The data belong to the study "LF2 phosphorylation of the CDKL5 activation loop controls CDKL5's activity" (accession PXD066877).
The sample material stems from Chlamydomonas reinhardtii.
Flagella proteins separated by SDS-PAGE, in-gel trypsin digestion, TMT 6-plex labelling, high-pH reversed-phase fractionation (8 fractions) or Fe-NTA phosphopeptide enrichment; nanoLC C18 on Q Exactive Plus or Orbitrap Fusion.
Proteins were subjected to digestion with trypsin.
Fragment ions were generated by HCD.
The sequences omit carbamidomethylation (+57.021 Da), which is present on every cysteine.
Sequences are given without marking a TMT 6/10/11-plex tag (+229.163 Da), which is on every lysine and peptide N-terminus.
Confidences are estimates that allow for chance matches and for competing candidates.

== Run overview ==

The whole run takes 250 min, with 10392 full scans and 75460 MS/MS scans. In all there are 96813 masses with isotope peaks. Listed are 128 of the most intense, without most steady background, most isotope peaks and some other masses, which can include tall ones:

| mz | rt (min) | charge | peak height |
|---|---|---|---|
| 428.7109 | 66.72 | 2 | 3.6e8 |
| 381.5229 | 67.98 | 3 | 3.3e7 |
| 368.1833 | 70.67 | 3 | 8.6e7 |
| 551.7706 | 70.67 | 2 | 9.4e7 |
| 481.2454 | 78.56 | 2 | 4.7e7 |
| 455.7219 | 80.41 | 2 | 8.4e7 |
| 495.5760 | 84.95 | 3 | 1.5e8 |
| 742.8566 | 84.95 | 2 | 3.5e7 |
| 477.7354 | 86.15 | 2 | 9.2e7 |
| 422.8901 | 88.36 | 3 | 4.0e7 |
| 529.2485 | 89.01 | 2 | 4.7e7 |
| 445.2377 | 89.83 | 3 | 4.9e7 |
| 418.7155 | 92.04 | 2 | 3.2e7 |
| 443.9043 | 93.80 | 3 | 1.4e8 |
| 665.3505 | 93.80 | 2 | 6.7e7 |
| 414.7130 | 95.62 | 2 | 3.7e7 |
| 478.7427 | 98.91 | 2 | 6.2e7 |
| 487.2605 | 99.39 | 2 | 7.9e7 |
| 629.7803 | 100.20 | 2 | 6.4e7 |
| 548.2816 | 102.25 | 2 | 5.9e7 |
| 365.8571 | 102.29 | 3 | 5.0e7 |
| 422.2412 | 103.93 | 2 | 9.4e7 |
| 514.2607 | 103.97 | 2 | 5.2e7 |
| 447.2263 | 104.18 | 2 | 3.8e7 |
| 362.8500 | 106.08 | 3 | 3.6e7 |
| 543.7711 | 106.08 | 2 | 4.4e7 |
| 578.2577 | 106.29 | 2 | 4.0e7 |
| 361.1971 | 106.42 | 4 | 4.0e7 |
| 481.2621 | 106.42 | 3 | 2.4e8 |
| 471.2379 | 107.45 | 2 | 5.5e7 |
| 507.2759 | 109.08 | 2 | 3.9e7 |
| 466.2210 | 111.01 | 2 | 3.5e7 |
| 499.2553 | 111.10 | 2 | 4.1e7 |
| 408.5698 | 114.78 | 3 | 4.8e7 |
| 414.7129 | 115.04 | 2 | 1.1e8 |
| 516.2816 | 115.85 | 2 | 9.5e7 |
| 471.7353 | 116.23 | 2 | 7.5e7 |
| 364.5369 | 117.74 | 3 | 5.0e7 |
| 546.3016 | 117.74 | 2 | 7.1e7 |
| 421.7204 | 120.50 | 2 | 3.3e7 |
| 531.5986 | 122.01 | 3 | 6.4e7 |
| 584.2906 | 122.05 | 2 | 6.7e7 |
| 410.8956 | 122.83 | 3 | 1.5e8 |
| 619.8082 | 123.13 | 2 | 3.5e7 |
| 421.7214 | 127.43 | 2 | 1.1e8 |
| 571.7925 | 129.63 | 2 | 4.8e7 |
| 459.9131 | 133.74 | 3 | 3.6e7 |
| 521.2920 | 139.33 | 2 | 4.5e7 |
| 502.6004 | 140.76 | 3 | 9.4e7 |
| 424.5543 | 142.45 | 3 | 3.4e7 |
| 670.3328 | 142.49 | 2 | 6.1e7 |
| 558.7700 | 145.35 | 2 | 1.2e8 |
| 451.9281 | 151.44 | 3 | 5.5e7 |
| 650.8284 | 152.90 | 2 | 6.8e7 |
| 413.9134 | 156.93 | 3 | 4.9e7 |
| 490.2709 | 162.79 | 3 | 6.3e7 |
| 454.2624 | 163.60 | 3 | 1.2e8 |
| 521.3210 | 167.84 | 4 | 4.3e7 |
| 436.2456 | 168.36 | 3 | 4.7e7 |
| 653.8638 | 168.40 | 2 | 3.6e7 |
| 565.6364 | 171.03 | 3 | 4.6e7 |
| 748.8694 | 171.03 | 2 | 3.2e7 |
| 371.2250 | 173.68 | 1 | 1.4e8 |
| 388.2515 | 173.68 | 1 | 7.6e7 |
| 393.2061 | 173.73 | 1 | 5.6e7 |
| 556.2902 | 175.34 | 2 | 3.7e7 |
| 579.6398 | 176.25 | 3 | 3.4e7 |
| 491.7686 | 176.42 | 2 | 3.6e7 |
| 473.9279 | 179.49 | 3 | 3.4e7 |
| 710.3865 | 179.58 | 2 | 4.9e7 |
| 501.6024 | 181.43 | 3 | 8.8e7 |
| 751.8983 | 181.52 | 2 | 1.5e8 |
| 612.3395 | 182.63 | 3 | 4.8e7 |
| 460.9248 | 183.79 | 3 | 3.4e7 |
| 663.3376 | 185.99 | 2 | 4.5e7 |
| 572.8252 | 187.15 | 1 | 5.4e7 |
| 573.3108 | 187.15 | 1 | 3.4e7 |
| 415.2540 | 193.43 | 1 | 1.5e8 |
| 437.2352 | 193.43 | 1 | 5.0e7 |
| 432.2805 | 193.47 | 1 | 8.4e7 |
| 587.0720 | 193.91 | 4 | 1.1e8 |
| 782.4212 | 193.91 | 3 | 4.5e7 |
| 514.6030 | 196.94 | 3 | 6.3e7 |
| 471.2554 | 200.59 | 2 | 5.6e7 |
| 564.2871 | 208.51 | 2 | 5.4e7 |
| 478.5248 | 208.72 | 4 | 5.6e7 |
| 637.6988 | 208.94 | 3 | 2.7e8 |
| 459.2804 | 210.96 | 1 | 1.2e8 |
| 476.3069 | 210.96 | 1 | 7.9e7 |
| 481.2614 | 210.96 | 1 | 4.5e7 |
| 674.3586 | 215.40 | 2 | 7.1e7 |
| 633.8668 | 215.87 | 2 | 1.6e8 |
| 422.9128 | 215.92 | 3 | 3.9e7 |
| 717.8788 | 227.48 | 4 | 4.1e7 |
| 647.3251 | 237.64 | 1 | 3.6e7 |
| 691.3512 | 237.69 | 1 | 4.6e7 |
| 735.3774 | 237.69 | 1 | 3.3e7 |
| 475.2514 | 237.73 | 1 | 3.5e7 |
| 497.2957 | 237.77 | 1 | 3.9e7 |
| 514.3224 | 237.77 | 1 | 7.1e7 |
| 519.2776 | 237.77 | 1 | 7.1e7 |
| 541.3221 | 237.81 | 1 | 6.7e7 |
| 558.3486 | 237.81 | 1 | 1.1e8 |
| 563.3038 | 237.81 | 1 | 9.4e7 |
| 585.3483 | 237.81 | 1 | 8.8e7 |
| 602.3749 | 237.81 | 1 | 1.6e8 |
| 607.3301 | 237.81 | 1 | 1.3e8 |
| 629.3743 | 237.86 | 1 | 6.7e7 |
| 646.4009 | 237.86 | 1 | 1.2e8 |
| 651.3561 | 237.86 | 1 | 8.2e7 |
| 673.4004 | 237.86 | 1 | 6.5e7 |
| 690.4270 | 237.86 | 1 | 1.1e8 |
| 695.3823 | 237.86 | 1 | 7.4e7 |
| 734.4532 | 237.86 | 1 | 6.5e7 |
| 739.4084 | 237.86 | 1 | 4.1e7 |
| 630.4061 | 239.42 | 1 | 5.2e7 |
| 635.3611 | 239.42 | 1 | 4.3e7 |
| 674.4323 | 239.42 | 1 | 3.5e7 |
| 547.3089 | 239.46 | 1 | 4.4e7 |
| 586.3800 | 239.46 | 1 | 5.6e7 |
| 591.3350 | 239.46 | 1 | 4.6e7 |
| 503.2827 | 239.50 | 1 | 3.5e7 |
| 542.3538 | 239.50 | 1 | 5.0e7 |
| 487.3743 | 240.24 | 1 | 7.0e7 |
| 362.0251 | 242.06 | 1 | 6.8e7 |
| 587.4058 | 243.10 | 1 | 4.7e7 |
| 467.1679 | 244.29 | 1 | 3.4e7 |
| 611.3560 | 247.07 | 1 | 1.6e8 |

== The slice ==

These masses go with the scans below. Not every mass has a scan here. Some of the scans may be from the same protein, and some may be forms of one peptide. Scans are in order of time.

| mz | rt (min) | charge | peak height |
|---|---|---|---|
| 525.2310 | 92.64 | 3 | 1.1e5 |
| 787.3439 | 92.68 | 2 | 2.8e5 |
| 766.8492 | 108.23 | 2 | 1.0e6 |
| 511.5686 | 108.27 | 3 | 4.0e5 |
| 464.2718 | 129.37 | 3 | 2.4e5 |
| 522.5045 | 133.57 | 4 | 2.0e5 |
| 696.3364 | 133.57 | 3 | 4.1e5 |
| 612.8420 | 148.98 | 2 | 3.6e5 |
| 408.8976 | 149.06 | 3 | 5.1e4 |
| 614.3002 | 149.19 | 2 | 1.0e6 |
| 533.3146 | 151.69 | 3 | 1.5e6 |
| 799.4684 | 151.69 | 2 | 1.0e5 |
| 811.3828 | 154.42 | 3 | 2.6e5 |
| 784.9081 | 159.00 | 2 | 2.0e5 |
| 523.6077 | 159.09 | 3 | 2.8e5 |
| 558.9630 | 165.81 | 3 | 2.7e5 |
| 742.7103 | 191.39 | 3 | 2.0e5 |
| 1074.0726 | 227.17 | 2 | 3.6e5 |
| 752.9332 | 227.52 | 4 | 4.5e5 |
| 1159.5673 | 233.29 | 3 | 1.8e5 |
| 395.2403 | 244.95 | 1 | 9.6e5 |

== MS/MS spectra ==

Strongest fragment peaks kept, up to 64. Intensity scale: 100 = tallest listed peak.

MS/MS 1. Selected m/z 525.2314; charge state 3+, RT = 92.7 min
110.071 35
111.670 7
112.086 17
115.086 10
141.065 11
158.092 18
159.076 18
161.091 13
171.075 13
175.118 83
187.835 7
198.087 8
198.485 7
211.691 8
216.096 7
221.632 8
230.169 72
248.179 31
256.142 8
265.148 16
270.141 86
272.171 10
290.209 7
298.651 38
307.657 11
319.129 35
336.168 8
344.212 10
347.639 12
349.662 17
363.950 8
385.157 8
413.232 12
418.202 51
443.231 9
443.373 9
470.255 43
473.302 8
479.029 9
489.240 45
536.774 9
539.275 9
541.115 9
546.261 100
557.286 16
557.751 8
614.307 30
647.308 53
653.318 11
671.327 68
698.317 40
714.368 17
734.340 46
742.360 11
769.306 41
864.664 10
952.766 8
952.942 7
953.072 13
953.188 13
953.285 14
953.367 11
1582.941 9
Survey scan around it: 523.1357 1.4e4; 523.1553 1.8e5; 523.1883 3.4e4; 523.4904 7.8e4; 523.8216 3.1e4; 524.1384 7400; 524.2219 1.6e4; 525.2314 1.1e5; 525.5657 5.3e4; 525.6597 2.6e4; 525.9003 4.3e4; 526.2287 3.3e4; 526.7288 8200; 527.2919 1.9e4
What it could be:
  GGS[+79.9663]GSGGASTGAGGER | 90%
  GGSGS[+79.9663]GGASTGAGGER | 10%
The site of the modification is ambiguous.
Protein: 522875m (522875m, D5LAZ5)
Labelled peaks, assuming the first:
110.071 35 ?
111.670 7 ?
112.086 17 immonium R-NH3
115.086 10 ?
141.065 11 internal-AS-H2O
158.092 18 y1-NH3
159.076 18 internal-AS
161.091 13 ?
171.075 13 ?
175.118 83 y1
187.835 7 ?
198.087 8 internal-GAS-H2O
198.485 7 ?
211.691 8 ?
216.096 7 internal-GAS
221.632 8 ?
230.169 72 intact tag
248.179 31 ?
256.142 8 ?
265.148 16 ?
270.141 86 ?
272.171 10 ?
290.209 7 ?
298.651 38 ?
307.657 11 ?
319.129 35 ?
336.168 8 ?
344.212 10 b2
347.639 12 ?
349.662 17 ?
363.950 8 ?
385.157 8 ?
413.232 12 b3-H3PO4
418.202 51 y4
443.231 9 ?
443.373 9 ?
470.255 43 b4-H3PO4
473.302 8 ?
479.029 9 ?
489.240 45 y5
536.774 9 ?
539.275 9 ?
541.115 9 ?
546.261 100 y6
557.286 16 b5-H3PO4
557.751 8 ?
614.307 30 b6-H3PO4
647.308 53 y7
653.318 11 ?
671.327 68 b7-H3PO4
698.317 40 ?
714.368 17 ?
734.340 46 y8
742.360 11 b8-H3PO4
769.306 41 b7
864.664 10 ?
952.766 8 ?
952.942 7 ?
953.072 13 ?
953.188 13 ?
953.285 14 ?
953.367 11 ?
1582.941 9 ?

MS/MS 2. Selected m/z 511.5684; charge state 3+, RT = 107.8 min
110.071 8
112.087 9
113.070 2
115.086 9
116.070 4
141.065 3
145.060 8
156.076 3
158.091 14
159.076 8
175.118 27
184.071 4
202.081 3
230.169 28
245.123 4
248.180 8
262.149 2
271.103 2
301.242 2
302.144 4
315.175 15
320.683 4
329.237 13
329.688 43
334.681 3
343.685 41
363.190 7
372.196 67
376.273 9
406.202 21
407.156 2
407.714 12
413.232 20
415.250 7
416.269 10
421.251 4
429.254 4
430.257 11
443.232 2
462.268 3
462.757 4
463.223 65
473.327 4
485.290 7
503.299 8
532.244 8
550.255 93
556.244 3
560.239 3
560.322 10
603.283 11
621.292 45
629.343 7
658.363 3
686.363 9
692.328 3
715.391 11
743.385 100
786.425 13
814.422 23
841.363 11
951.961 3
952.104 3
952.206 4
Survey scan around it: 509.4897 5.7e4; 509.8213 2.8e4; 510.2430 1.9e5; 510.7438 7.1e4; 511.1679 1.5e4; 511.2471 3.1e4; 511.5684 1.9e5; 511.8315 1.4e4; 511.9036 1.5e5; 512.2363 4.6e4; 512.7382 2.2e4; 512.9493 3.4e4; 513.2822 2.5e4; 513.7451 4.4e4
What it could be:
  VSSGS[+79.9663]GGAASGGSSR | 99%
Protein: Cyclic nucleotide-binding domain-containing protein (CHLRE_08g367950v5, A0A2K3DH11)
Labelled peaks:
110.071 8 ?
112.087 9 immonium R-NH3
113.070 2 ?
115.086 9 ?
116.070 4 ?
141.065 3 internal-AS-H2O
145.060 8 internal-SG
156.076 3 ?
158.091 14 y1-NH3
159.076 8 internal-AS
175.118 27 y1
184.071 4 internal-SGG-H2O
202.081 3 internal-SGG
230.169 28 intact tag
245.123 4 y2-NH3
248.180 8 ?
262.149 2 y2
271.103 2 ?
301.242 2 a1
302.144 4 y7-H2O²⁺
315.175 15 ?
320.683 4 ?
329.237 13 b1
329.688 43 ?
334.681 3 ?
343.685 41 ?
363.190 7 ?
372.196 67 ?
376.273 9 ?
406.202 21 y4
407.156 2 ?
407.714 12 ?
413.232 20 ?
415.250 7 ?
416.269 10 b2
421.251 4 ?
429.254 4 ?
430.257 11 ?
443.232 2 ?
462.268 3 ?
462.757 4 ?
463.223 65 y5
473.327 4 ?
485.290 7 b3-H2O
503.299 8 b3
532.244 8 y6-H2O
550.255 93 y6
556.244 3 ?
560.239 3 ?
560.322 10 b4
603.283 11 y7-H2O
621.292 45 y7
629.343 7 b5-H3PO4
658.363 3 ?
686.363 9 b6-H3PO4
692.328 3 y8
715.391 11 ?
743.385 100 b7-H3PO4
786.425 13 ?
814.422 23 b8-H3PO4
841.363 11 b7
951.961 3 ?
952.104 3 ?
952.206 4 ?

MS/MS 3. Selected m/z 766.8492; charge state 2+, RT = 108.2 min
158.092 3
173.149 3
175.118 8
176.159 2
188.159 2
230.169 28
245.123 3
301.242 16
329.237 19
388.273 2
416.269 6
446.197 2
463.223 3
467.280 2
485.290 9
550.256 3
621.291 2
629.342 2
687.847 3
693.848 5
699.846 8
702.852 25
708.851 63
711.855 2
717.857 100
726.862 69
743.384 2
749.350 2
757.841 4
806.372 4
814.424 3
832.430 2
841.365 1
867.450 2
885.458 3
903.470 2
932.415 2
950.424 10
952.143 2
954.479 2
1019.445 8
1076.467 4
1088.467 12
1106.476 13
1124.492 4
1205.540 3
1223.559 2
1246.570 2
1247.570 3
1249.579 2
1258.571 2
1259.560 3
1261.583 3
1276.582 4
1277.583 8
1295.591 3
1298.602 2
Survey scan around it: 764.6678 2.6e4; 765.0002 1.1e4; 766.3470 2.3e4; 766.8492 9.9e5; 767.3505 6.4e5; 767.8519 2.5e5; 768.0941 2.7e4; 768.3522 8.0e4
Same neutral mass as scan 2, at another charge and at about the same time. A modification may sit on another residue here, which would move the fragments between the two sites. Recurring here: scan 2's b1, b2, b7, y1, y5, y6 and y7.
What it could be:
  VSS[+79.9663]GSGGAASGGSSR | 95%
Protein: Cyclic nucleotide-binding domain-containing protein (CHLRE_08g367950v5, A0A2K3DH11)
Labelled peaks:
158.092 3 y1-NH3
173.149 3 ?
175.118 8 y1
176.159 2 ?
188.159 2 ?
230.169 28 intact tag
245.123 3 y2-NH3
301.242 16 a1
329.237 19 b1
388.273 2 a2
416.269 6 b2
446.197 2 y5-NH3
463.223 3 y5
467.280 2 ?
485.290 9 b3-H3PO4
550.256 3 y6
621.291 2 y7
629.342 2 b5-H3PO4
687.847 3 ?
693.848 5 ?
699.846 8 ?
702.852 25 ?
708.851 63 ?
711.855 2 ?
717.857 100 parent-H3PO4²⁺
726.862 69 ?
743.384 2 b7-H3PO4
749.350 2 y9
757.841 4 parent-H2O²⁺
806.372 4 y10
814.424 3 b8-H3PO4
832.430 2 ?
841.365 1 b7
867.450 2 ?
885.458 3 b9-H3PO4
903.470 2 ?
932.415 2 y12-H2O
950.424 10 y12
952.143 2 ?
954.479 2 ?
1019.445 8 y13-H3PO4
1076.467 4 ?
1088.467 12 ?
1106.476 13 y14-H3PO4
1124.492 4 ?
1205.540 3 ?
1223.559 2 ?
1246.570 2 ?
1247.570 3 ?
1249.579 2 ?
1258.571 2 ?
1259.560 3 ?
1261.583 3 ?
1276.582 4 ?
1277.583 8 ?
1295.591 3 ?
1298.602 2 ?

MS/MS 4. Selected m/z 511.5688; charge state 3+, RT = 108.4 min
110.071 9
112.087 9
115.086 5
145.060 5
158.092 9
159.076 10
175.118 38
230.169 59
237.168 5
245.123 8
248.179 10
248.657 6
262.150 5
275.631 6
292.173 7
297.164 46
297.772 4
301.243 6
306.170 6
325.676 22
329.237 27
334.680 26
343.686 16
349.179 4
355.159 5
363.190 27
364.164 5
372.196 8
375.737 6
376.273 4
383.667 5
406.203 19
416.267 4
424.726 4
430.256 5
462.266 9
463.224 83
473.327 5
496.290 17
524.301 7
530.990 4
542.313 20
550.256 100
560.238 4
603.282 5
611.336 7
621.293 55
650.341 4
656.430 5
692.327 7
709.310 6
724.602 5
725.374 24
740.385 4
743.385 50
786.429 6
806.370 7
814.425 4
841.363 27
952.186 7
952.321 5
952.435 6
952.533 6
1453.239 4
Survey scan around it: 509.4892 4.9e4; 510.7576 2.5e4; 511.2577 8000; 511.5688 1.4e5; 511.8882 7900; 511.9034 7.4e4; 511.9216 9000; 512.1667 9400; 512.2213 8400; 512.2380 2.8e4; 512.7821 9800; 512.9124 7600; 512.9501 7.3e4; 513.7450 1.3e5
The same neutral mass as scan 3, at another charge and at about the same time. Recurring here: that scan's b1, b2, b7, y1, y5, y6, y7 and y10.
What it could be:
  VSS[+79.9663]GSGGAASGGSSR | 90%
  VSSGS[+79.9663]GGAASGGSSR | 5%
The site of the modification is ambiguous.
Protein: Cyclic nucleotide-binding domain-containing protein (CHLRE_08g367950v5, A0A2K3DH11)
Labelled peaks, assuming the first:
110.071 9 ?
112.087 9 immonium R-NH3
115.086 5 ?
145.060 5 internal-GS
158.092 9 y1-NH3
159.076 10 internal-AS
175.118 38 y1
230.169 59 intact tag
237.168 5 ?
245.123 8 y2-NH3
248.179 10 ?
248.657 6 ?
262.150 5 y2
275.631 6 y6²⁺
292.173 7 ?
297.164 46 ?
297.772 4 ?
301.243 6 a1
306.170 6 ?
325.676 22 ?
329.237 27 b1
334.680 26 ?
343.686 16 ?
349.179 4 y3
355.159 5 ?
363.190 27 ?
364.164 5 ?
372.196 8 ?
375.737 6 ?
376.273 4 ?
383.667 5 ?
406.203 19 y4
416.267 4 b2
424.726 4 ?
430.256 5 ?
462.266 9 ?
463.224 83 y5
473.327 5 ?
496.290 17 ?
524.301 7 ?
530.990 4 ?
542.313 20 b4-H3PO4
550.256 100 y6
560.238 4 ?
603.282 5 y7-H2O
611.336 7 ?
621.293 55 y7
650.341 4 ?
656.430 5 ?
692.327 7 y8
709.310 6 b5-H2O
724.602 5 ?
725.374 24 ?
740.385 4 ?
743.385 50 b7-H3PO4
786.429 6 ?
806.370 7 y10
814.425 4 b8-H3PO4
841.363 27 b7
952.186 7 ?
952.321 5 ?
952.435 6 ?
952.533 6 ?
1453.239 4 ?

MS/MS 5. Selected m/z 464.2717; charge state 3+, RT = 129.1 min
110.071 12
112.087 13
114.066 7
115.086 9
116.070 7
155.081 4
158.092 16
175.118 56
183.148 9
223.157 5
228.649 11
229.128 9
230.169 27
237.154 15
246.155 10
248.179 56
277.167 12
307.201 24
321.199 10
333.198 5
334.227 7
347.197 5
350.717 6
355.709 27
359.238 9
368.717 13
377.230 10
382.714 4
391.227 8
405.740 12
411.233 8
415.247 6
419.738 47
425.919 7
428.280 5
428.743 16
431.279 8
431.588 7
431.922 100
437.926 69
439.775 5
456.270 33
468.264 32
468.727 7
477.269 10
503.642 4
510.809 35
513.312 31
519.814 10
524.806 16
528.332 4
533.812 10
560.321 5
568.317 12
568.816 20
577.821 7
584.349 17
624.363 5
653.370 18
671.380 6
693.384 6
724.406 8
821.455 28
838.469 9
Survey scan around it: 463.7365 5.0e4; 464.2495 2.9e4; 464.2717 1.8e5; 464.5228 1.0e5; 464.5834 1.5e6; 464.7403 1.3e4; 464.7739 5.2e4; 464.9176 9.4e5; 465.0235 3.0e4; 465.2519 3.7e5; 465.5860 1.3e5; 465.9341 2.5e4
What it could be:
  AATPAAPAPPAAR | 90%
Protein: PPM-type phosphatase domain-containing protein (CHLRE_04g212300v5, A0A2K3DTX8)
Labelled peaks:
110.071 12 ?
112.087 13 immonium R-NH3
114.066 7 ?
115.086 9 ?
116.070 7 ?
155.081 4 ?
158.092 16 y1-NH3
175.118 56 y1
183.148 9 ?
223.157 5 ?
228.649 11 ?
229.128 9 y2-NH3
230.169 27 intact tag
237.154 15 ?
246.155 10 y2
248.179 56 ?
277.167 12 ?
307.201 24 ?
321.199 10 ?
333.198 5 ?
334.227 7 ?
347.197 5 ?
350.717 6 ?
355.709 27 ?
359.238 9 ?
368.717 13 ?
377.230 10 ?
382.714 4 ?
391.227 8 ?
405.740 12 ?
411.233 8 y9²⁺
415.247 6 ?
419.738 47 ?
425.919 7 ?
428.280 5 ?
428.743 16 ?
431.279 8 ?
431.588 7 ?
431.922 100 ?
437.926 69 ?
439.775 5 ?
456.270 33 ?
468.264 32 ?
468.727 7 ?
477.269 10 ?
503.642 4 ?
510.809 35 ?
513.312 31 ?
519.814 10 ?
524.806 16 ?
528.332 4 ?
533.812 10 ?
560.321 5 ?
568.317 12 ?
568.816 20 ?
577.821 7 ?
584.349 17 ?
624.363 5 ?
653.370 18 ?
671.380 6 ?
693.384 6 ?
724.406 8 ?
821.455 28 y9
838.469 9 ?

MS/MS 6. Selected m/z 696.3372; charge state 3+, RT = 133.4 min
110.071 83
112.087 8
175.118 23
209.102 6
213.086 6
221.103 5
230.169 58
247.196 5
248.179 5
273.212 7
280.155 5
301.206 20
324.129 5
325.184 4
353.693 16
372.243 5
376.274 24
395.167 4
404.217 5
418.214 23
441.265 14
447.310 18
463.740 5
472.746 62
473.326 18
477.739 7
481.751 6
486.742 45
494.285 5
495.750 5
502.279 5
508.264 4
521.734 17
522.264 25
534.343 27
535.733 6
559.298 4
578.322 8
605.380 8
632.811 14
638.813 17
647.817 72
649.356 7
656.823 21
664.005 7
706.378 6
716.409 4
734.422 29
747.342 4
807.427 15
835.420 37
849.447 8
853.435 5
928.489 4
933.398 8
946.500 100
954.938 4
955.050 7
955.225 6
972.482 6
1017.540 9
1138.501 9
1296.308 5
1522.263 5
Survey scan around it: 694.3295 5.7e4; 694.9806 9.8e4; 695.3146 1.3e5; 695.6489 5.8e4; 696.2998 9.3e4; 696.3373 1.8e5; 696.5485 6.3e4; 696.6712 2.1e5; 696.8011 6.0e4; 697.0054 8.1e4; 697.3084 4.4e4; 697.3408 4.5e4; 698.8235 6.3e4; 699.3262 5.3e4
What it could be:
  AAS[+79.9663]HAGEHAPDEASAK | 99%
Protein: Uncharacterized protein (CHLRE_12g502150v5, A0A2K3D375)
Labelled peaks:
110.071 83 immonium H
112.087 8 ?
175.118 23 ?
209.102 6 internal-HA
213.086 6 internal-PD
221.103 5 ?
230.169 58 intact tag
247.196 5 ?
248.179 5 ?
273.212 7 a1
280.155 5 ?
301.206 20 b1
324.129 5 internal-GEH
325.184 4 b5-H3PO4²⁺
353.693 16 b6-H3PO4²⁺
372.243 5 b2
376.274 24 y1
395.167 4 internal-HAGE
404.217 5 ?
418.214 23 b7-H3PO4²⁺
441.265 14 b3-H3PO4
447.310 18 y2
463.740 5 ?
472.746 62 ?
473.326 18 ?
477.739 7 ?
481.751 6 ?
486.742 45 b8-H3PO4²⁺
494.285 5 ?
495.750 5 ?
502.279 5 ?
508.264 4 ?
521.734 17 ?
522.264 25 b9-H3PO4²⁺
534.343 27 y3
535.733 6 b8²⁺
559.298 4 ?
578.322 8 b4-H3PO4
605.380 8 y4
632.811 14 ?
638.813 17 ?
647.817 72 ?
649.356 7 b5-H3PO4
656.823 21 ?
664.005 7 ?
706.378 6 b6-H3PO4
716.409 4 y5-H2O
734.422 29 y5
747.342 4 b5
807.427 15 ?
835.420 37 b7-H3PO4
849.447 8 y6
853.435 5 ?
928.489 4 y7-H2O
933.398 8 b7
946.500 100 y7
954.938 4 ?
955.050 7 ?
955.225 6 ?
972.482 6 b8-H3PO4
1017.540 9 y8
1138.501 9 ?
1296.308 5 ?
1522.263 5 ?

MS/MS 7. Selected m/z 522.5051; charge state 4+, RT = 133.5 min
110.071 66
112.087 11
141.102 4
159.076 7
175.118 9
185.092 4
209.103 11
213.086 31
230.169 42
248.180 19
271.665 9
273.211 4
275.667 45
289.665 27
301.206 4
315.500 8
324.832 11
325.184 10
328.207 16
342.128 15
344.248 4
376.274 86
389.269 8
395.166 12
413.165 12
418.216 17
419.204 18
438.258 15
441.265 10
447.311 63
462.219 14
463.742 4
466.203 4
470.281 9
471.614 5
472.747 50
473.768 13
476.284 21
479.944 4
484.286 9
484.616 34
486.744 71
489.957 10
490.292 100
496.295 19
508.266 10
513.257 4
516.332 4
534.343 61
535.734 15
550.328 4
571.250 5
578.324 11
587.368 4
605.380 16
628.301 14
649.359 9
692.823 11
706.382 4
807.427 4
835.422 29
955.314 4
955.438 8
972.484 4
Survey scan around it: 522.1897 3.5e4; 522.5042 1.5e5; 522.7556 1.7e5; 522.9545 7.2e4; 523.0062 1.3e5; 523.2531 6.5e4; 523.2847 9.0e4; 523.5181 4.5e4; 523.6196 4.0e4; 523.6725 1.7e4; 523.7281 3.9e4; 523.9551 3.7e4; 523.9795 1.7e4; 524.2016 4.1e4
Same neutral mass as scan 6, at another charge and at about the same time. Recurring here: that scan's b1, b8²⁺, y1, y2, y3 and y4.
What it could be:
  AAS[+79.9663]HAGEHAPDEASAK | 99%
Protein: Uncharacterized protein (CHLRE_12g502150v5, A0A2K3D375)
Labelled peaks:
110.071 66 immonium H
112.087 11 ?
141.102 4 ?
159.076 7 internal-AS
175.118 9 ?
185.092 4 internal-PD-CO
209.103 11 internal-HA
213.086 31 internal-PD
230.169 42 intact tag
248.180 19 ?
271.665 9 ?
273.211 4 a1
275.667 45 ?
289.665 27 b4-H3PO4²⁺
301.206 4 b1
315.500 8 ?
324.832 11 ?
325.184 10 b5-H3PO4²⁺
328.207 16 ?
342.128 15 internal-PDE
344.248 4 a2
376.274 86 y1
389.269 8 ?
395.166 12 internal-HAGE
413.165 12 internal-APDE
418.216 17 b7-H3PO4²⁺
419.204 18 ?
438.258 15 ?
441.265 10 b3-H3PO4
447.311 63 y2
462.219 14 ?
463.742 4 ?
466.203 4 ?
470.281 9 ?
471.614 5 ?
472.747 50 ?
473.768 13 ?
476.284 21 ?
479.944 4 ?
484.286 9 ?
484.616 34 ?
486.744 71 b8-H3PO4²⁺
489.957 10 ?
490.292 100 ?
496.295 19 ?
508.266 10 ?
513.257 4 ?
516.332 4 y3-H2O
534.343 61 y3
535.734 15 b8²⁺
550.328 4 ?
571.250 5 b9²⁺
578.324 11 b4-H3PO4
587.368 4 y4-H2O
605.380 16 y4
628.301 14 b11-H3PO4²⁺
649.359 9 b5-H3PO4
692.823 11 b12-H3PO4²⁺
706.382 4 b6-H3PO4
807.427 4 ?
835.422 29 b7-H3PO4
955.314 4 ?
955.438 8 ?
972.484 4 b8-H3PO4

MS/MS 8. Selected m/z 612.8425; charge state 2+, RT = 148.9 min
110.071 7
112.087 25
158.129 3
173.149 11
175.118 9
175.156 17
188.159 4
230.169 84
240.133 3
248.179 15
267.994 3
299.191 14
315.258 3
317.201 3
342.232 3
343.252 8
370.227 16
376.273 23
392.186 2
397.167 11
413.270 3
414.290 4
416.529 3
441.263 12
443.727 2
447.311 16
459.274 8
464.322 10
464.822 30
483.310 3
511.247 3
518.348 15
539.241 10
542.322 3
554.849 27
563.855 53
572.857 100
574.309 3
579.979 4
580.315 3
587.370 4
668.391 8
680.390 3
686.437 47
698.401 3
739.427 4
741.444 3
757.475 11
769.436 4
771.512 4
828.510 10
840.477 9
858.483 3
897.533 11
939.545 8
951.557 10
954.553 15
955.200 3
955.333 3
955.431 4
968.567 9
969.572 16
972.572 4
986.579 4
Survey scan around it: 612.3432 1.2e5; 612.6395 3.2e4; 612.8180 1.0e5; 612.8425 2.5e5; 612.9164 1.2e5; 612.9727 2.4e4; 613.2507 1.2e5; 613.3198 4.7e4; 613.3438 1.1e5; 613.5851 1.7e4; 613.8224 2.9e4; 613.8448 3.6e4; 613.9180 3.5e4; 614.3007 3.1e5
What it could be:
  S[+79.9663]AAPAAAK | 99%
Protein: Uncharacterized protein (CHLRE_12g502150v5, A0A2K3D375)
Labelled peaks:
110.071 7 ?
112.087 25 ?
158.129 3 ?
173.149 11 ?
175.118 9 ?
175.156 17 ?
188.159 4 ?
230.169 84 intact tag
240.133 3 internal-AAP
248.179 15 ?
267.994 3 ?
299.191 14 ?
315.258 3 ?
317.201 3 ?
342.232 3 ?
343.252 8 ?
370.227 16 b2-H3PO4
376.273 23 y1
392.186 2 ?
397.167 11 b1
413.270 3 ?
414.290 4 ?
416.529 3 ?
441.263 12 b3-H3PO4
443.727 2 ?
447.311 16 y2
459.274 8 ?
464.322 10 ?
464.822 30 ?
483.310 3 ?
511.247 3 a3
518.348 15 y3
539.241 10 b3
542.322 3 ?
554.849 27 ?
563.855 53 parent-H3PO4²⁺
572.857 100 ?
574.309 3 ?
579.979 4 ?
580.315 3 ?
587.370 4 ?
668.391 8 ?
680.390 3 b6-H3PO4
686.437 47 y5
698.401 3 ?
739.427 4 ?
741.444 3 ?
757.475 11 y6
769.436 4 ?
771.512 4 ?
828.510 10 y7
840.477 9 ?
858.483 3 ?
897.533 11 ?
939.545 8 ?
951.557 10 ?
954.553 15 ?
955.200 3 ?
955.333 3 ?
955.431 4 ?
968.567 9 ?
969.572 16 ?
972.572 4 ?
986.579 4 ?

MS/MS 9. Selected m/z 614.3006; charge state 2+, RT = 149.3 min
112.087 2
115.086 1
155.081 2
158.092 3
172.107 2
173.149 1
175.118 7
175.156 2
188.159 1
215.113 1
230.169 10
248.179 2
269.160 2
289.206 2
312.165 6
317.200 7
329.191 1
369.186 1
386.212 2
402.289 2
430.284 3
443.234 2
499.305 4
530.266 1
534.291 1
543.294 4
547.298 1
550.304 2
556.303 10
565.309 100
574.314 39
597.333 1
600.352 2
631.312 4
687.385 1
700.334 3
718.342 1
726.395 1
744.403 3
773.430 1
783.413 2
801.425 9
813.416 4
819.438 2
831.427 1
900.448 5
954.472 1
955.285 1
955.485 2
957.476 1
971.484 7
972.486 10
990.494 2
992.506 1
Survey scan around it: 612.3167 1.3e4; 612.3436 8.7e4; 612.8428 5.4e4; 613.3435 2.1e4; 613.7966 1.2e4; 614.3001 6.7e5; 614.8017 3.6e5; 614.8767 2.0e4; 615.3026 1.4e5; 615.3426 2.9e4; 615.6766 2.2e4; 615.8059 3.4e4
What it could be:
  SIS[+79.9663]TSGGPGR | 95%
Protein: Cyclic nucleotide-binding domain-containing protein (CHLRE_08g367950v5, A0A2K3DH11)
Labelled peaks:
112.087 2 immonium R-NH3
115.086 1 ?
155.081 2 internal-GP
158.092 3 y1-NH3
172.107 2 ?
173.149 1 ?
175.118 7 y1
175.156 2 ?
188.159 1 ?
215.113 1 y2-NH3
230.169 10 intact tag
248.179 2 ?
269.160 2 ?
289.206 2 a1
312.165 6 y3-NH3
317.200 7 b1
329.191 1 y3
369.186 1 y4-NH3
386.212 2 y4
402.289 2 a2
430.284 3 b2
443.234 2 y5
499.305 4 b3-H3PO4
530.266 1 y6
534.291 1 ?
543.294 4 ?
547.298 1 ?
550.304 2 ?
556.303 10 ?
565.309 100 parent-H3PO4²⁺
574.314 39 ?
597.333 1 ?
600.352 2 b4-H3PO4
631.312 4 y7
687.385 1 b5-H3PO4
700.334 3 y8-H3PO4
718.342 1 ?
726.395 1 ?
744.403 3 b6-H3PO4
773.430 1 ?
783.413 2 ?
801.425 9 b7-H3PO4
813.416 4 y9-H3PO4
819.438 2 ?
831.427 1 ?
900.448 5 ?
954.472 1 ?
955.285 1 ?
955.485 2 ?
957.476 1 ?
971.484 7 ?
972.486 10 ?
990.494 2 ?
992.506 1 ?

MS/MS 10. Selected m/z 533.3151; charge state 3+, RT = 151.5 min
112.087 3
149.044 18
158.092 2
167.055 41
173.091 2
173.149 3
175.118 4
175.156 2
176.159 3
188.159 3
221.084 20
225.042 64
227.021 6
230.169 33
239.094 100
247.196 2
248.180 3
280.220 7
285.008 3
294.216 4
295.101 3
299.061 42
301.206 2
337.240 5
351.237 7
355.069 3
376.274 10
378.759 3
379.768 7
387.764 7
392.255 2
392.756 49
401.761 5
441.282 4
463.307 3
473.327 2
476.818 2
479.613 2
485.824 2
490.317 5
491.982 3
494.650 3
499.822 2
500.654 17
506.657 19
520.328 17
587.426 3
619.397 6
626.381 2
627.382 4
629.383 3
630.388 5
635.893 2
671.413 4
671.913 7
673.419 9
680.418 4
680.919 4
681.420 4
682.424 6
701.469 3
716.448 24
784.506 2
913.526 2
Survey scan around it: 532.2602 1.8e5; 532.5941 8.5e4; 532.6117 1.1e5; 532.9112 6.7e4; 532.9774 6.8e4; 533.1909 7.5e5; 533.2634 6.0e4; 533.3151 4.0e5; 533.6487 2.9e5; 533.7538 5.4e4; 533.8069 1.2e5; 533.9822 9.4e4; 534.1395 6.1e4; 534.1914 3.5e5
What it could be:
  KNT[+79.9663]PVGSK | 99%
Protein: Uncharacterized protein (CHLRE_02g107850v5, A8I3T3)
Labelled peaks:
112.087 3 ?
149.044 18 ?
158.092 2 ?
167.055 41 ?
173.091 2 ?
173.149 3 ?
175.118 4 ?
175.156 2 ?
176.159 3 ?
188.159 3 ?
221.084 20 ?
225.042 64 ?
227.021 6 ?
230.169 33 intact tag
239.094 100 ?
247.196 2 ?
248.180 3 ?
280.220 7 ?
285.008 3 ?
294.216 4 b1²⁺
295.101 3 ?
299.061 42 ?
301.206 2 ?
337.240 5 ?
351.237 7 b2²⁺
355.069 3 ?
376.274 10 y1
378.759 3 ?
379.768 7 ?
387.764 7 ?
392.255 2 ?
392.756 49 b3-H3PO4²⁺
401.761 5 ?
441.282 4 b4-H3PO4²⁺
463.307 3 y2
473.327 2 ?
476.818 2 ?
479.613 2 ?
485.824 2 ?
490.317 5 ?
491.982 3 ?
494.650 3 ?
499.822 2 ?
500.654 17 parent-H3PO4³⁺
506.657 19 ?
520.328 17 y3
587.426 3 b1
619.397 6 y4
626.381 2 ?
627.382 4 ?
629.383 3 ?
630.388 5 ?
635.893 2 ?
671.413 4 ?
671.913 7 ?
673.419 9 ?
680.418 4 ?
680.919 4 ?
681.420 4 ?
682.424 6 ?
701.469 3 b2
716.448 24 y5
784.506 2 b3-H3PO4
913.526 2 y7-H3PO4

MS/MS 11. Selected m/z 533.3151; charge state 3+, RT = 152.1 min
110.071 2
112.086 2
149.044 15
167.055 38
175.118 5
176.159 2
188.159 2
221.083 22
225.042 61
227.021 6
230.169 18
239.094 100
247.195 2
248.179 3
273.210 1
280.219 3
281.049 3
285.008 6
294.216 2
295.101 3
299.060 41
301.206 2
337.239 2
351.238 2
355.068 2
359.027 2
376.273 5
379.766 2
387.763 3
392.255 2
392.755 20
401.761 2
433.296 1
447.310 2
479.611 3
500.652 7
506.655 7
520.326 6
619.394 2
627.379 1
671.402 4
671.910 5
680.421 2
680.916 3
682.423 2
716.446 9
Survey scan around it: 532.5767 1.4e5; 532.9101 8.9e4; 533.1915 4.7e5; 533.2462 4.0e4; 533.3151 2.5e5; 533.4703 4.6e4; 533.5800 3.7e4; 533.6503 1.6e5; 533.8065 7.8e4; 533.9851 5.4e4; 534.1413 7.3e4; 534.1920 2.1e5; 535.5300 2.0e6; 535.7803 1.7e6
Same precursor as scan 10. The peaks in common include that scan's b1²⁺, b2²⁺, y1, y3, y4 and y5.
What it could be:
  KNT[+79.9663]PVGSK | 90%
Protein: Uncharacterized protein (CHLRE_02g107850v5, A8I3T3)
Labelled peaks:
110.071 2 ?
112.086 2 ?
149.044 15 ?
167.055 38 ?
175.118 5 ?
176.159 2 ?
188.159 2 ?
221.083 22 ?
225.042 61 ?
227.021 6 ?
230.169 18 intact tag
239.094 100 ?
247.195 2 ?
248.179 3 ?
273.210 1 ?
280.219 3 ?
281.049 3 ?
285.008 6 ?
294.216 2 b1²⁺
295.101 3 ?
299.060 41 ?
301.206 2 ?
337.239 2 ?
351.238 2 b2²⁺
355.068 2 ?
359.027 2 ?
376.273 5 y1
379.766 2 ?
387.763 3 ?
392.255 2 ?
392.755 20 b3-H3PO4²⁺
401.761 2 ?
433.296 1 ?
447.310 2 ?
479.611 3 ?
500.652 7 parent-H3PO4³⁺
506.655 7 ?
520.326 6 y3
619.394 2 y4
627.379 1 ?
671.402 4 ?
671.910 5 ?
680.421 2 ?
680.916 3 ?
682.423 2 ?
716.446 9 y5

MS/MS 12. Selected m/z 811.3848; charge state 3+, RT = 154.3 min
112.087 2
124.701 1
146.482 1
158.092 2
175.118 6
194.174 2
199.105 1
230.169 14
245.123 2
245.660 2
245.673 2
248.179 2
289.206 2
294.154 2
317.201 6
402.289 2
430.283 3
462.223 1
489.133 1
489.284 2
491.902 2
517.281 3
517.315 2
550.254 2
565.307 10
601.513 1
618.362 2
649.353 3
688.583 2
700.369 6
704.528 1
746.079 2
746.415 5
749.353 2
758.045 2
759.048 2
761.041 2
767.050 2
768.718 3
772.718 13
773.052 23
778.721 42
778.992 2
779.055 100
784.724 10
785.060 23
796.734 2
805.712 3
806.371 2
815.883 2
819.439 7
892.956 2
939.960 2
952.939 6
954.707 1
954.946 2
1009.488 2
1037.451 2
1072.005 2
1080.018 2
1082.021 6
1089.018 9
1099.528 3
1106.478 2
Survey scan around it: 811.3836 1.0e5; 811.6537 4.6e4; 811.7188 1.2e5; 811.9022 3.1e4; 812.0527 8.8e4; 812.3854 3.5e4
Relative to scan 4, the neutral mass is about 899.45 Da heavier. Shared peaks include scan 4's y1, y6 and y10.
What it could be:
  SISTSGGPGRVS[+79.9663]SGSGGAASGGSSR | 95%
Protein: Cyclic nucleotide-binding domain-containing protein (CHLRE_08g367950v5, A0A2K3DH11)
Labelled peaks:
112.087 2 immonium R-NH3
124.701 1 ?
146.482 1 ?
158.092 2 y1-NH3
175.118 6 y1
194.174 2 ?
199.105 1 ?
230.169 14 intact tag
245.123 2 y2-NH3
245.660 2 ?
245.673 2 ?
248.179 2 ?
289.206 2 a1
294.154 2 ?
317.201 6 b1
402.289 2 a2
430.283 3 b2
462.223 1 ?
489.133 1 ?
489.284 2 ?
491.902 2 ?
517.281 3 ?
517.315 2 b3
550.254 2 y6
565.307 10 b10²⁺
601.513 1 ?
618.362 2 b4
649.353 3 b12-H3PO4²⁺
688.583 2 ?
700.369 6 ?
704.528 1 ?
746.079 2 ?
746.415 5 ?
749.353 2 y9
758.045 2 ?
759.048 2 ?
761.041 2 ?
767.050 2 ?
768.718 3 ?
772.718 13 ?
773.052 23 ?
778.721 42 parent-H3PO4³⁺
778.992 2 ?
779.055 100 parent-H3PO4³⁺ isotope
784.724 10 ?
785.060 23 ?
796.734 2 ?
805.712 3 parent-NH3³⁺
806.371 2 y10
815.883 2 ?
819.439 7 b7
892.956 2 b19-H3PO4²⁺
939.960 2 ?
952.939 6 y23-H3PO4²⁺
954.707 1 ?
954.946 2 ?
1009.488 2 y24-H3PO4²⁺
1037.451 2 y13
1072.005 2 ?
1080.018 2 ?
1082.021 6 ?
1089.018 9 ?
1099.528 3 ?
1106.478 2 y14-H3PO4

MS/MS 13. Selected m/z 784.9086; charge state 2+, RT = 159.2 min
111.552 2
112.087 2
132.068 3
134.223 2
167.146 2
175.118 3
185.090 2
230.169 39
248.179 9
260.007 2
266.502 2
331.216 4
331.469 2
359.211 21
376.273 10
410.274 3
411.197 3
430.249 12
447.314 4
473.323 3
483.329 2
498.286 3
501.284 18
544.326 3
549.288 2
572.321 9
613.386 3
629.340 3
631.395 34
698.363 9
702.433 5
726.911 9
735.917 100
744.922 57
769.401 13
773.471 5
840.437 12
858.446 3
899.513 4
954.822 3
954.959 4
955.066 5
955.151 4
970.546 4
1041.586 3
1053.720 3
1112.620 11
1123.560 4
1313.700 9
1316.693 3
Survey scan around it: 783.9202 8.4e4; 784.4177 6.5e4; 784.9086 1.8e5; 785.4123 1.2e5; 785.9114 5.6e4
What it could be:
  EAAAGS[+79.9663]AAPSAK | 99%
Protein: Uncharacterized protein (CHLRE_12g502150v5, A0A2K3D375)
Labelled peaks:
111.552 2 ?
112.087 2 ?
132.068 3 ?
134.223 2 ?
167.146 2 ?
175.118 3 ?
185.090 2 internal-PS
230.169 39 intact tag
248.179 9 ?
260.007 2 ?
266.502 2 ?
331.216 4 a1
331.469 2 ?
359.211 21 b1
376.273 10 y1
410.274 3 ?
411.197 3 ?
430.249 12 b2
447.314 4 y2
473.323 3 ?
483.329 2 ?
498.286 3 ?
501.284 18 b3
544.326 3 a4
549.288 2 ?
572.321 9 b4
613.386 3 y4-H2O
629.340 3 b5
631.395 34 y4
698.363 9 b6-H3PO4
702.433 5 y5
726.911 9 ?
735.917 100 parent-H3PO4²⁺
744.922 57 ?
769.401 13 b7-H3PO4
773.471 5 y6
840.437 12 b8-H3PO4
858.446 3 ?
899.513 4 y8-H3PO4
954.822 3 ?
954.959 4 ?
955.066 5 ?
955.151 4 ?
970.546 4 y9-H3PO4
1041.586 3 y10-H3PO4
1053.720 3 ?
1112.620 11 y11-H3PO4
1123.560 4 ?
1313.700 9 ?
1316.693 3 ?

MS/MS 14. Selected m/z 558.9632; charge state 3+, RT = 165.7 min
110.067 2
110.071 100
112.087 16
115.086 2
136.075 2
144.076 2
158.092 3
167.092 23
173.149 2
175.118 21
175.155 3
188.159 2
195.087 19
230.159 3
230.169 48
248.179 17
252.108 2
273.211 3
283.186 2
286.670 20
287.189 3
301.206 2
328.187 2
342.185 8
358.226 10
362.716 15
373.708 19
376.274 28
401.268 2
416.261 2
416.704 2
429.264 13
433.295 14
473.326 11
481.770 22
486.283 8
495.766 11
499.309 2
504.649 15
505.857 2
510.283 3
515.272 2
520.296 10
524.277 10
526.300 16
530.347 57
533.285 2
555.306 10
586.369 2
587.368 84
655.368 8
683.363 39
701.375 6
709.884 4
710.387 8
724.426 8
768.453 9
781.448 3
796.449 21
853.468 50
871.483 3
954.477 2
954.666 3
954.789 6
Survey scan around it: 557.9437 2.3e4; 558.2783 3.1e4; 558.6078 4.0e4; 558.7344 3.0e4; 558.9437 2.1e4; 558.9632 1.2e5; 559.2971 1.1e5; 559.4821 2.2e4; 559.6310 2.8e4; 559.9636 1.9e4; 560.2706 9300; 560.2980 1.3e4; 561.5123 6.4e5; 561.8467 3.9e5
What it could be:
  GAAGS[+79.9663]QLGHGPGK | 99%
Protein: Uncharacterized protein (CHLRE_12g502150v5, A0A2K3D375)
Labelled peaks:
110.067 2 ?
110.071 100 immonium H
112.087 16 ?
115.086 2 ?
136.075 2 ?
144.076 2 ?
158.092 3 ?
167.092 23 internal-GH-CO
173.149 2 ?
175.118 21 ?
175.155 3 ?
188.159 2 ?
195.087 19 internal-GH
230.159 3 ?
230.169 48 intact tag
248.179 17 ?
252.108 2 internal-GHG
273.211 3 ?
283.186 2 ?
286.670 20 ?
287.189 3 b1
301.206 2 ?
328.187 2 ?
342.185 8 ?
358.226 10 b2
362.716 15 y5²⁺
373.708 19 ?
376.274 28 y1
401.268 2 a3
416.261 2 ?
416.704 2 ?
429.264 13 b3
433.295 14 y2
473.326 11 ?
481.770 22 ?
486.283 8 b4
495.766 11 b9-H3PO4²⁺
499.309 2 ?
504.649 15 ?
505.857 2 ?
510.283 3 ?
515.272 2 ?
520.296 10 ?
524.277 10 b10-H3PO4²⁺
526.300 16 parent-H3PO4³⁺
530.347 57 y3
533.285 2 ?
555.306 10 b5-H3PO4
586.369 2 ?
587.368 84 y4
655.368 8 ?
683.363 39 b6-H3PO4
701.375 6 ?
709.884 4 ?
710.387 8 ?
724.426 8 y5
768.453 9 ?
781.448 3 y6
796.449 21 b7-H3PO4
853.468 50 b8-H3PO4
871.483 3 ?
954.477 2 ?
954.666 3 ?
954.789 6 ?

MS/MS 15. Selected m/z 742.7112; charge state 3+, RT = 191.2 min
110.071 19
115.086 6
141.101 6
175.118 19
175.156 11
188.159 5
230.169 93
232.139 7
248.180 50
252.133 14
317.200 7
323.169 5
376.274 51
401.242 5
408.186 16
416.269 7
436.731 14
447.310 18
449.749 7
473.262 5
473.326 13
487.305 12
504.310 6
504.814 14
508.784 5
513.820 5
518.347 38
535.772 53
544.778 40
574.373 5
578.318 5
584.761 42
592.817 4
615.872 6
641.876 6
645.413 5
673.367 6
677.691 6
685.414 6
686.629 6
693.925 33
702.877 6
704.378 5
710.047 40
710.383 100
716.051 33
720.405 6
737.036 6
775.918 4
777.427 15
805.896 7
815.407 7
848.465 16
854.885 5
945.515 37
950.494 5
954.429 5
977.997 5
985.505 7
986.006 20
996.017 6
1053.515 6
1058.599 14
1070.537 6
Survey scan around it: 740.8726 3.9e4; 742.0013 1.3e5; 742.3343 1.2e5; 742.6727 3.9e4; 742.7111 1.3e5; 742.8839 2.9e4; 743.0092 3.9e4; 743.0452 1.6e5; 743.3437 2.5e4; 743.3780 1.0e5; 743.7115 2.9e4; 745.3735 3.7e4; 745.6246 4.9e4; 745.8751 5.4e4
What it could be:
  SVAGERS[+79.9663]GDLPAGSDAAK | 99%
Protein: Uncharacterized protein (CHLRE_12g502150v5, A0A2K3D375)
Labelled peaks:
110.071 19 ?
115.086 6 ?
141.101 6 ?
175.118 19 ?
175.156 11 ?
188.159 5 ?
230.169 93 intact tag
232.139 7 ?
248.180 50 ?
252.133 14 ?
317.200 7 b1
323.169 5 ?
376.274 51 y1
401.242 5 ?
408.186 16 ?
416.269 7 b2
436.731 14 ?
447.310 18 y2
449.749 7 b7-H3PO4²⁺
473.262 5 y8²⁺
473.326 13 ?
487.305 12 b3
504.310 6 ?
504.814 14 ?
508.784 5 ?
513.820 5 ?
518.347 38 y3
535.772 53 b9-H3PO4²⁺
544.778 40 ?
574.373 5 ?
578.318 5 ?
584.761 42 b9²⁺
592.817 4 ?
615.872 6 ?
641.876 6 ?
645.413 5 ?
673.367 6 b5
677.691 6 ?
685.414 6 ?
686.629 6 ?
693.925 33 ?
702.877 6 ?
704.378 5 ?
710.047 40 parent-H3PO4³⁺
710.383 100 parent-H3PO4³⁺ isotope
716.051 33 ?
720.405 6 y5
737.036 6 parent-NH3³⁺
775.918 4 ?
777.427 15 y6
805.896 7 b15-H3PO4²⁺
815.407 7 ?
848.465 16 y7
854.885 5 b15²⁺
945.515 37 y8
950.494 5 ?
954.429 5 ?
977.997 5 ?
985.505 7 ?
986.006 20 ?
996.017 6 ?
1053.515 6 ?
1058.599 14 y9
1070.537 6 b9-H3PO4

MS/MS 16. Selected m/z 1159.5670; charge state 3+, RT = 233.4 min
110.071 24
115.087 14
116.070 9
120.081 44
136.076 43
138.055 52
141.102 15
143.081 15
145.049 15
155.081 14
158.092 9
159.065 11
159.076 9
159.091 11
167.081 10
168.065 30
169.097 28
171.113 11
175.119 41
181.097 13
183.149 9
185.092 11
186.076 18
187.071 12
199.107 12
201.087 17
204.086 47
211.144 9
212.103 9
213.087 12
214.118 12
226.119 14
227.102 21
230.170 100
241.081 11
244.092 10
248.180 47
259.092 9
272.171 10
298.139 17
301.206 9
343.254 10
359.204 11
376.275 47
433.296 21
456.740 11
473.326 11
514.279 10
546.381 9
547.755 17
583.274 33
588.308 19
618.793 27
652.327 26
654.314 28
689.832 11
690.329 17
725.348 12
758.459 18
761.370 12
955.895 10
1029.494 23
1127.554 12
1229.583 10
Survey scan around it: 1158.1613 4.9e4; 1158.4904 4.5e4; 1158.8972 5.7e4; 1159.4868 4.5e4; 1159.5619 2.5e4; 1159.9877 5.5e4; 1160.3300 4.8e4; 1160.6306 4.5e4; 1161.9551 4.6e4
What it could be:
  SQS[+79.9663]PTAAAAAAAAAAAVAADGGLAAEPSAADSAAPSR picked at isotope +2 | 45%
  S[+79.9663]QSPTAAAAAAAAAAAVAADGGLAAEPSAADSAAPSR picked at isotope +2 | 10%
  SQSPT[+79.9663]AAAAAAAAAAAVAADGGLAAEPSAADSAAPSR picked at isotope +2 | 5%
The site of the modification is ambiguous.
Protein: Cyclic nucleotide-binding domain-containing protein (CHLRE_08g367950v5, A0A2K3DH11), if the peptide is right
Labelled peaks, assuming the first:
110.071 24 ?
115.087 14 ?
116.070 9 ?
120.081 44 ?
136.076 43 ?
138.055 52 ?
141.102 15 ?
143.081 15 ?
145.049 15 ?
155.081 14 ?
158.092 9 y1-NH3
159.065 11 ?
159.076 9 ?
159.091 11 ?
167.081 10 ?
168.065 30 ?
169.097 28 ?
171.113 11 ?
175.119 41 y1
181.097 13 ?
183.149 9 ?
185.092 11 ?
186.076 18 ?
187.071 12 ?
199.107 12 ?
201.087 17 ?
204.086 47 ?
211.144 9 ?
212.103 9 ?
213.087 12 ?
214.118 12 ?
226.119 14 ?
227.102 21 ?
230.170 100 intact tag
241.081 11 ?
244.092 10 ?
248.180 47 ?
259.092 9 ?
272.171 10 ?
298.139 17 ?
301.206 9 ?
343.254 10 ?
359.204 11 y3
376.275 47 ?
433.296 21 ?
456.740 11 ?
473.326 11 ?
514.279 10 b3-H3PO4
546.381 9 ?
547.755 17 ?
583.274 33 ?
588.308 19 y6
618.793 27 ?
652.327 26 ?
654.314 28 ?
689.832 11 ?
690.329 17 ?
725.348 12 ?
758.459 18 ?
761.370 12 ?
955.895 10 ?
1029.494 23 y11
1127.554 12 ?
1229.583 10 y13

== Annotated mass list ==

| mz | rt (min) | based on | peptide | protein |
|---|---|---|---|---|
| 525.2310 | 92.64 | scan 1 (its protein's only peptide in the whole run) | GGS[+79.9663]GSGGASTGAGGER (site uncertain) | 522875m (D5LAZ5) (rests on one peptide) |
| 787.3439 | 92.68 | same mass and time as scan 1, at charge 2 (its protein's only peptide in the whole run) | GGS[+79.9663]GSGGASTGAGGER (site uncertain) | 522875m (D5LAZ5) (rests on one peptide) |
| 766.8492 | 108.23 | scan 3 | VSS[+79.9663]GSGGAASGGSSR | Cyclic nucleotide-binding domain-containing protein (A0A2K3DH11) |
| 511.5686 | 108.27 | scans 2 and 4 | VSSGS[+79.9663]GGAASGGSSR | Cyclic nucleotide-binding domain-containing protein (A0A2K3DH11) |
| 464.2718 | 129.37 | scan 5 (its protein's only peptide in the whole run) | AATPAAPAPPAAR | PPM-type phosphatase domain-containing protein (A0A2K3DTX8) (rests on one peptide) |
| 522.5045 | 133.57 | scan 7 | AAS[+79.9663]HAGEHAPDEASAK | Uncharacterized protein (A0A2K3D375) |
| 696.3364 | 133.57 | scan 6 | AAS[+79.9663]HAGEHAPDEASAK | Uncharacterized protein (A0A2K3D375) |
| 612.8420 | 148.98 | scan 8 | S[+79.9663]AAPAAAK | Uncharacterized protein (A0A2K3D375) |
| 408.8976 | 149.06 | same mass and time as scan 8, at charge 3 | S[+79.9663]AAPAAAK | Uncharacterized protein (A0A2K3D375) |
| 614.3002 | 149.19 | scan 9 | SIS[+79.9663]TSGGPGR | Cyclic nucleotide-binding domain-containing protein (A0A2K3DH11) |
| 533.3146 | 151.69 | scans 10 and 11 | KNT[+79.9663]PVGSK | Uncharacterized protein (A8I3T3) |
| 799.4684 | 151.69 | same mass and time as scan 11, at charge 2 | KNT[+79.9663]PVGSK | Uncharacterized protein (A8I3T3) |
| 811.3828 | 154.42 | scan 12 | SISTSGGPGRVS[+79.9663]SGSGGAASGGSSR | Cyclic nucleotide-binding domain-containing protein (A0A2K3DH11) |
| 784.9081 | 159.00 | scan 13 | EAAAGS[+79.9663]AAPSAK | Uncharacterized protein (A0A2K3D375) |
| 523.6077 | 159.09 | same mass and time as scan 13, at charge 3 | EAAAGS[+79.9663]AAPSAK | Uncharacterized protein (A0A2K3D375) |
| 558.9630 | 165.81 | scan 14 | GAAGS[+79.9663]QLGHGPGK | Uncharacterized protein (A0A2K3D375) |
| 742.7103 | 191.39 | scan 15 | SVAGERS[+79.9663]GDLPAGSDAAK | Uncharacterized protein (A0A2K3D375) |
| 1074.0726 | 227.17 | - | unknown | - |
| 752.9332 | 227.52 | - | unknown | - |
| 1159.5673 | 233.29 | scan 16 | SQS[+79.9663]PTAAAAAAAAAAAVAADGGLAAEPSAADSAAPSR picked at isotope +2 (only a guess) | Cyclic nucleotide-binding domain-containing protein (A0A2K3DH11), if the peptide is right |
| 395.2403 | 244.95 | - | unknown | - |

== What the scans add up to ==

- Scans 2, 3, 4, 9 and 12: 3 peptides of Cyclic nucleotide-binding domain-containing protein (CHLRE_08g367950v5, A0A2K3DH11). These scans cover residues 938-962 of its 1528 residues. Scan 16 may belong here too.
- Scans 6, 7, 8, 13, 14 and 15: 5 peptides of Uncharacterized protein (CHLRE_12g502150v5, A0A2K3D375). These scans cover residues 438-450, 483-500, 505-516, 520-535 and 559-566 of its 2099 residues.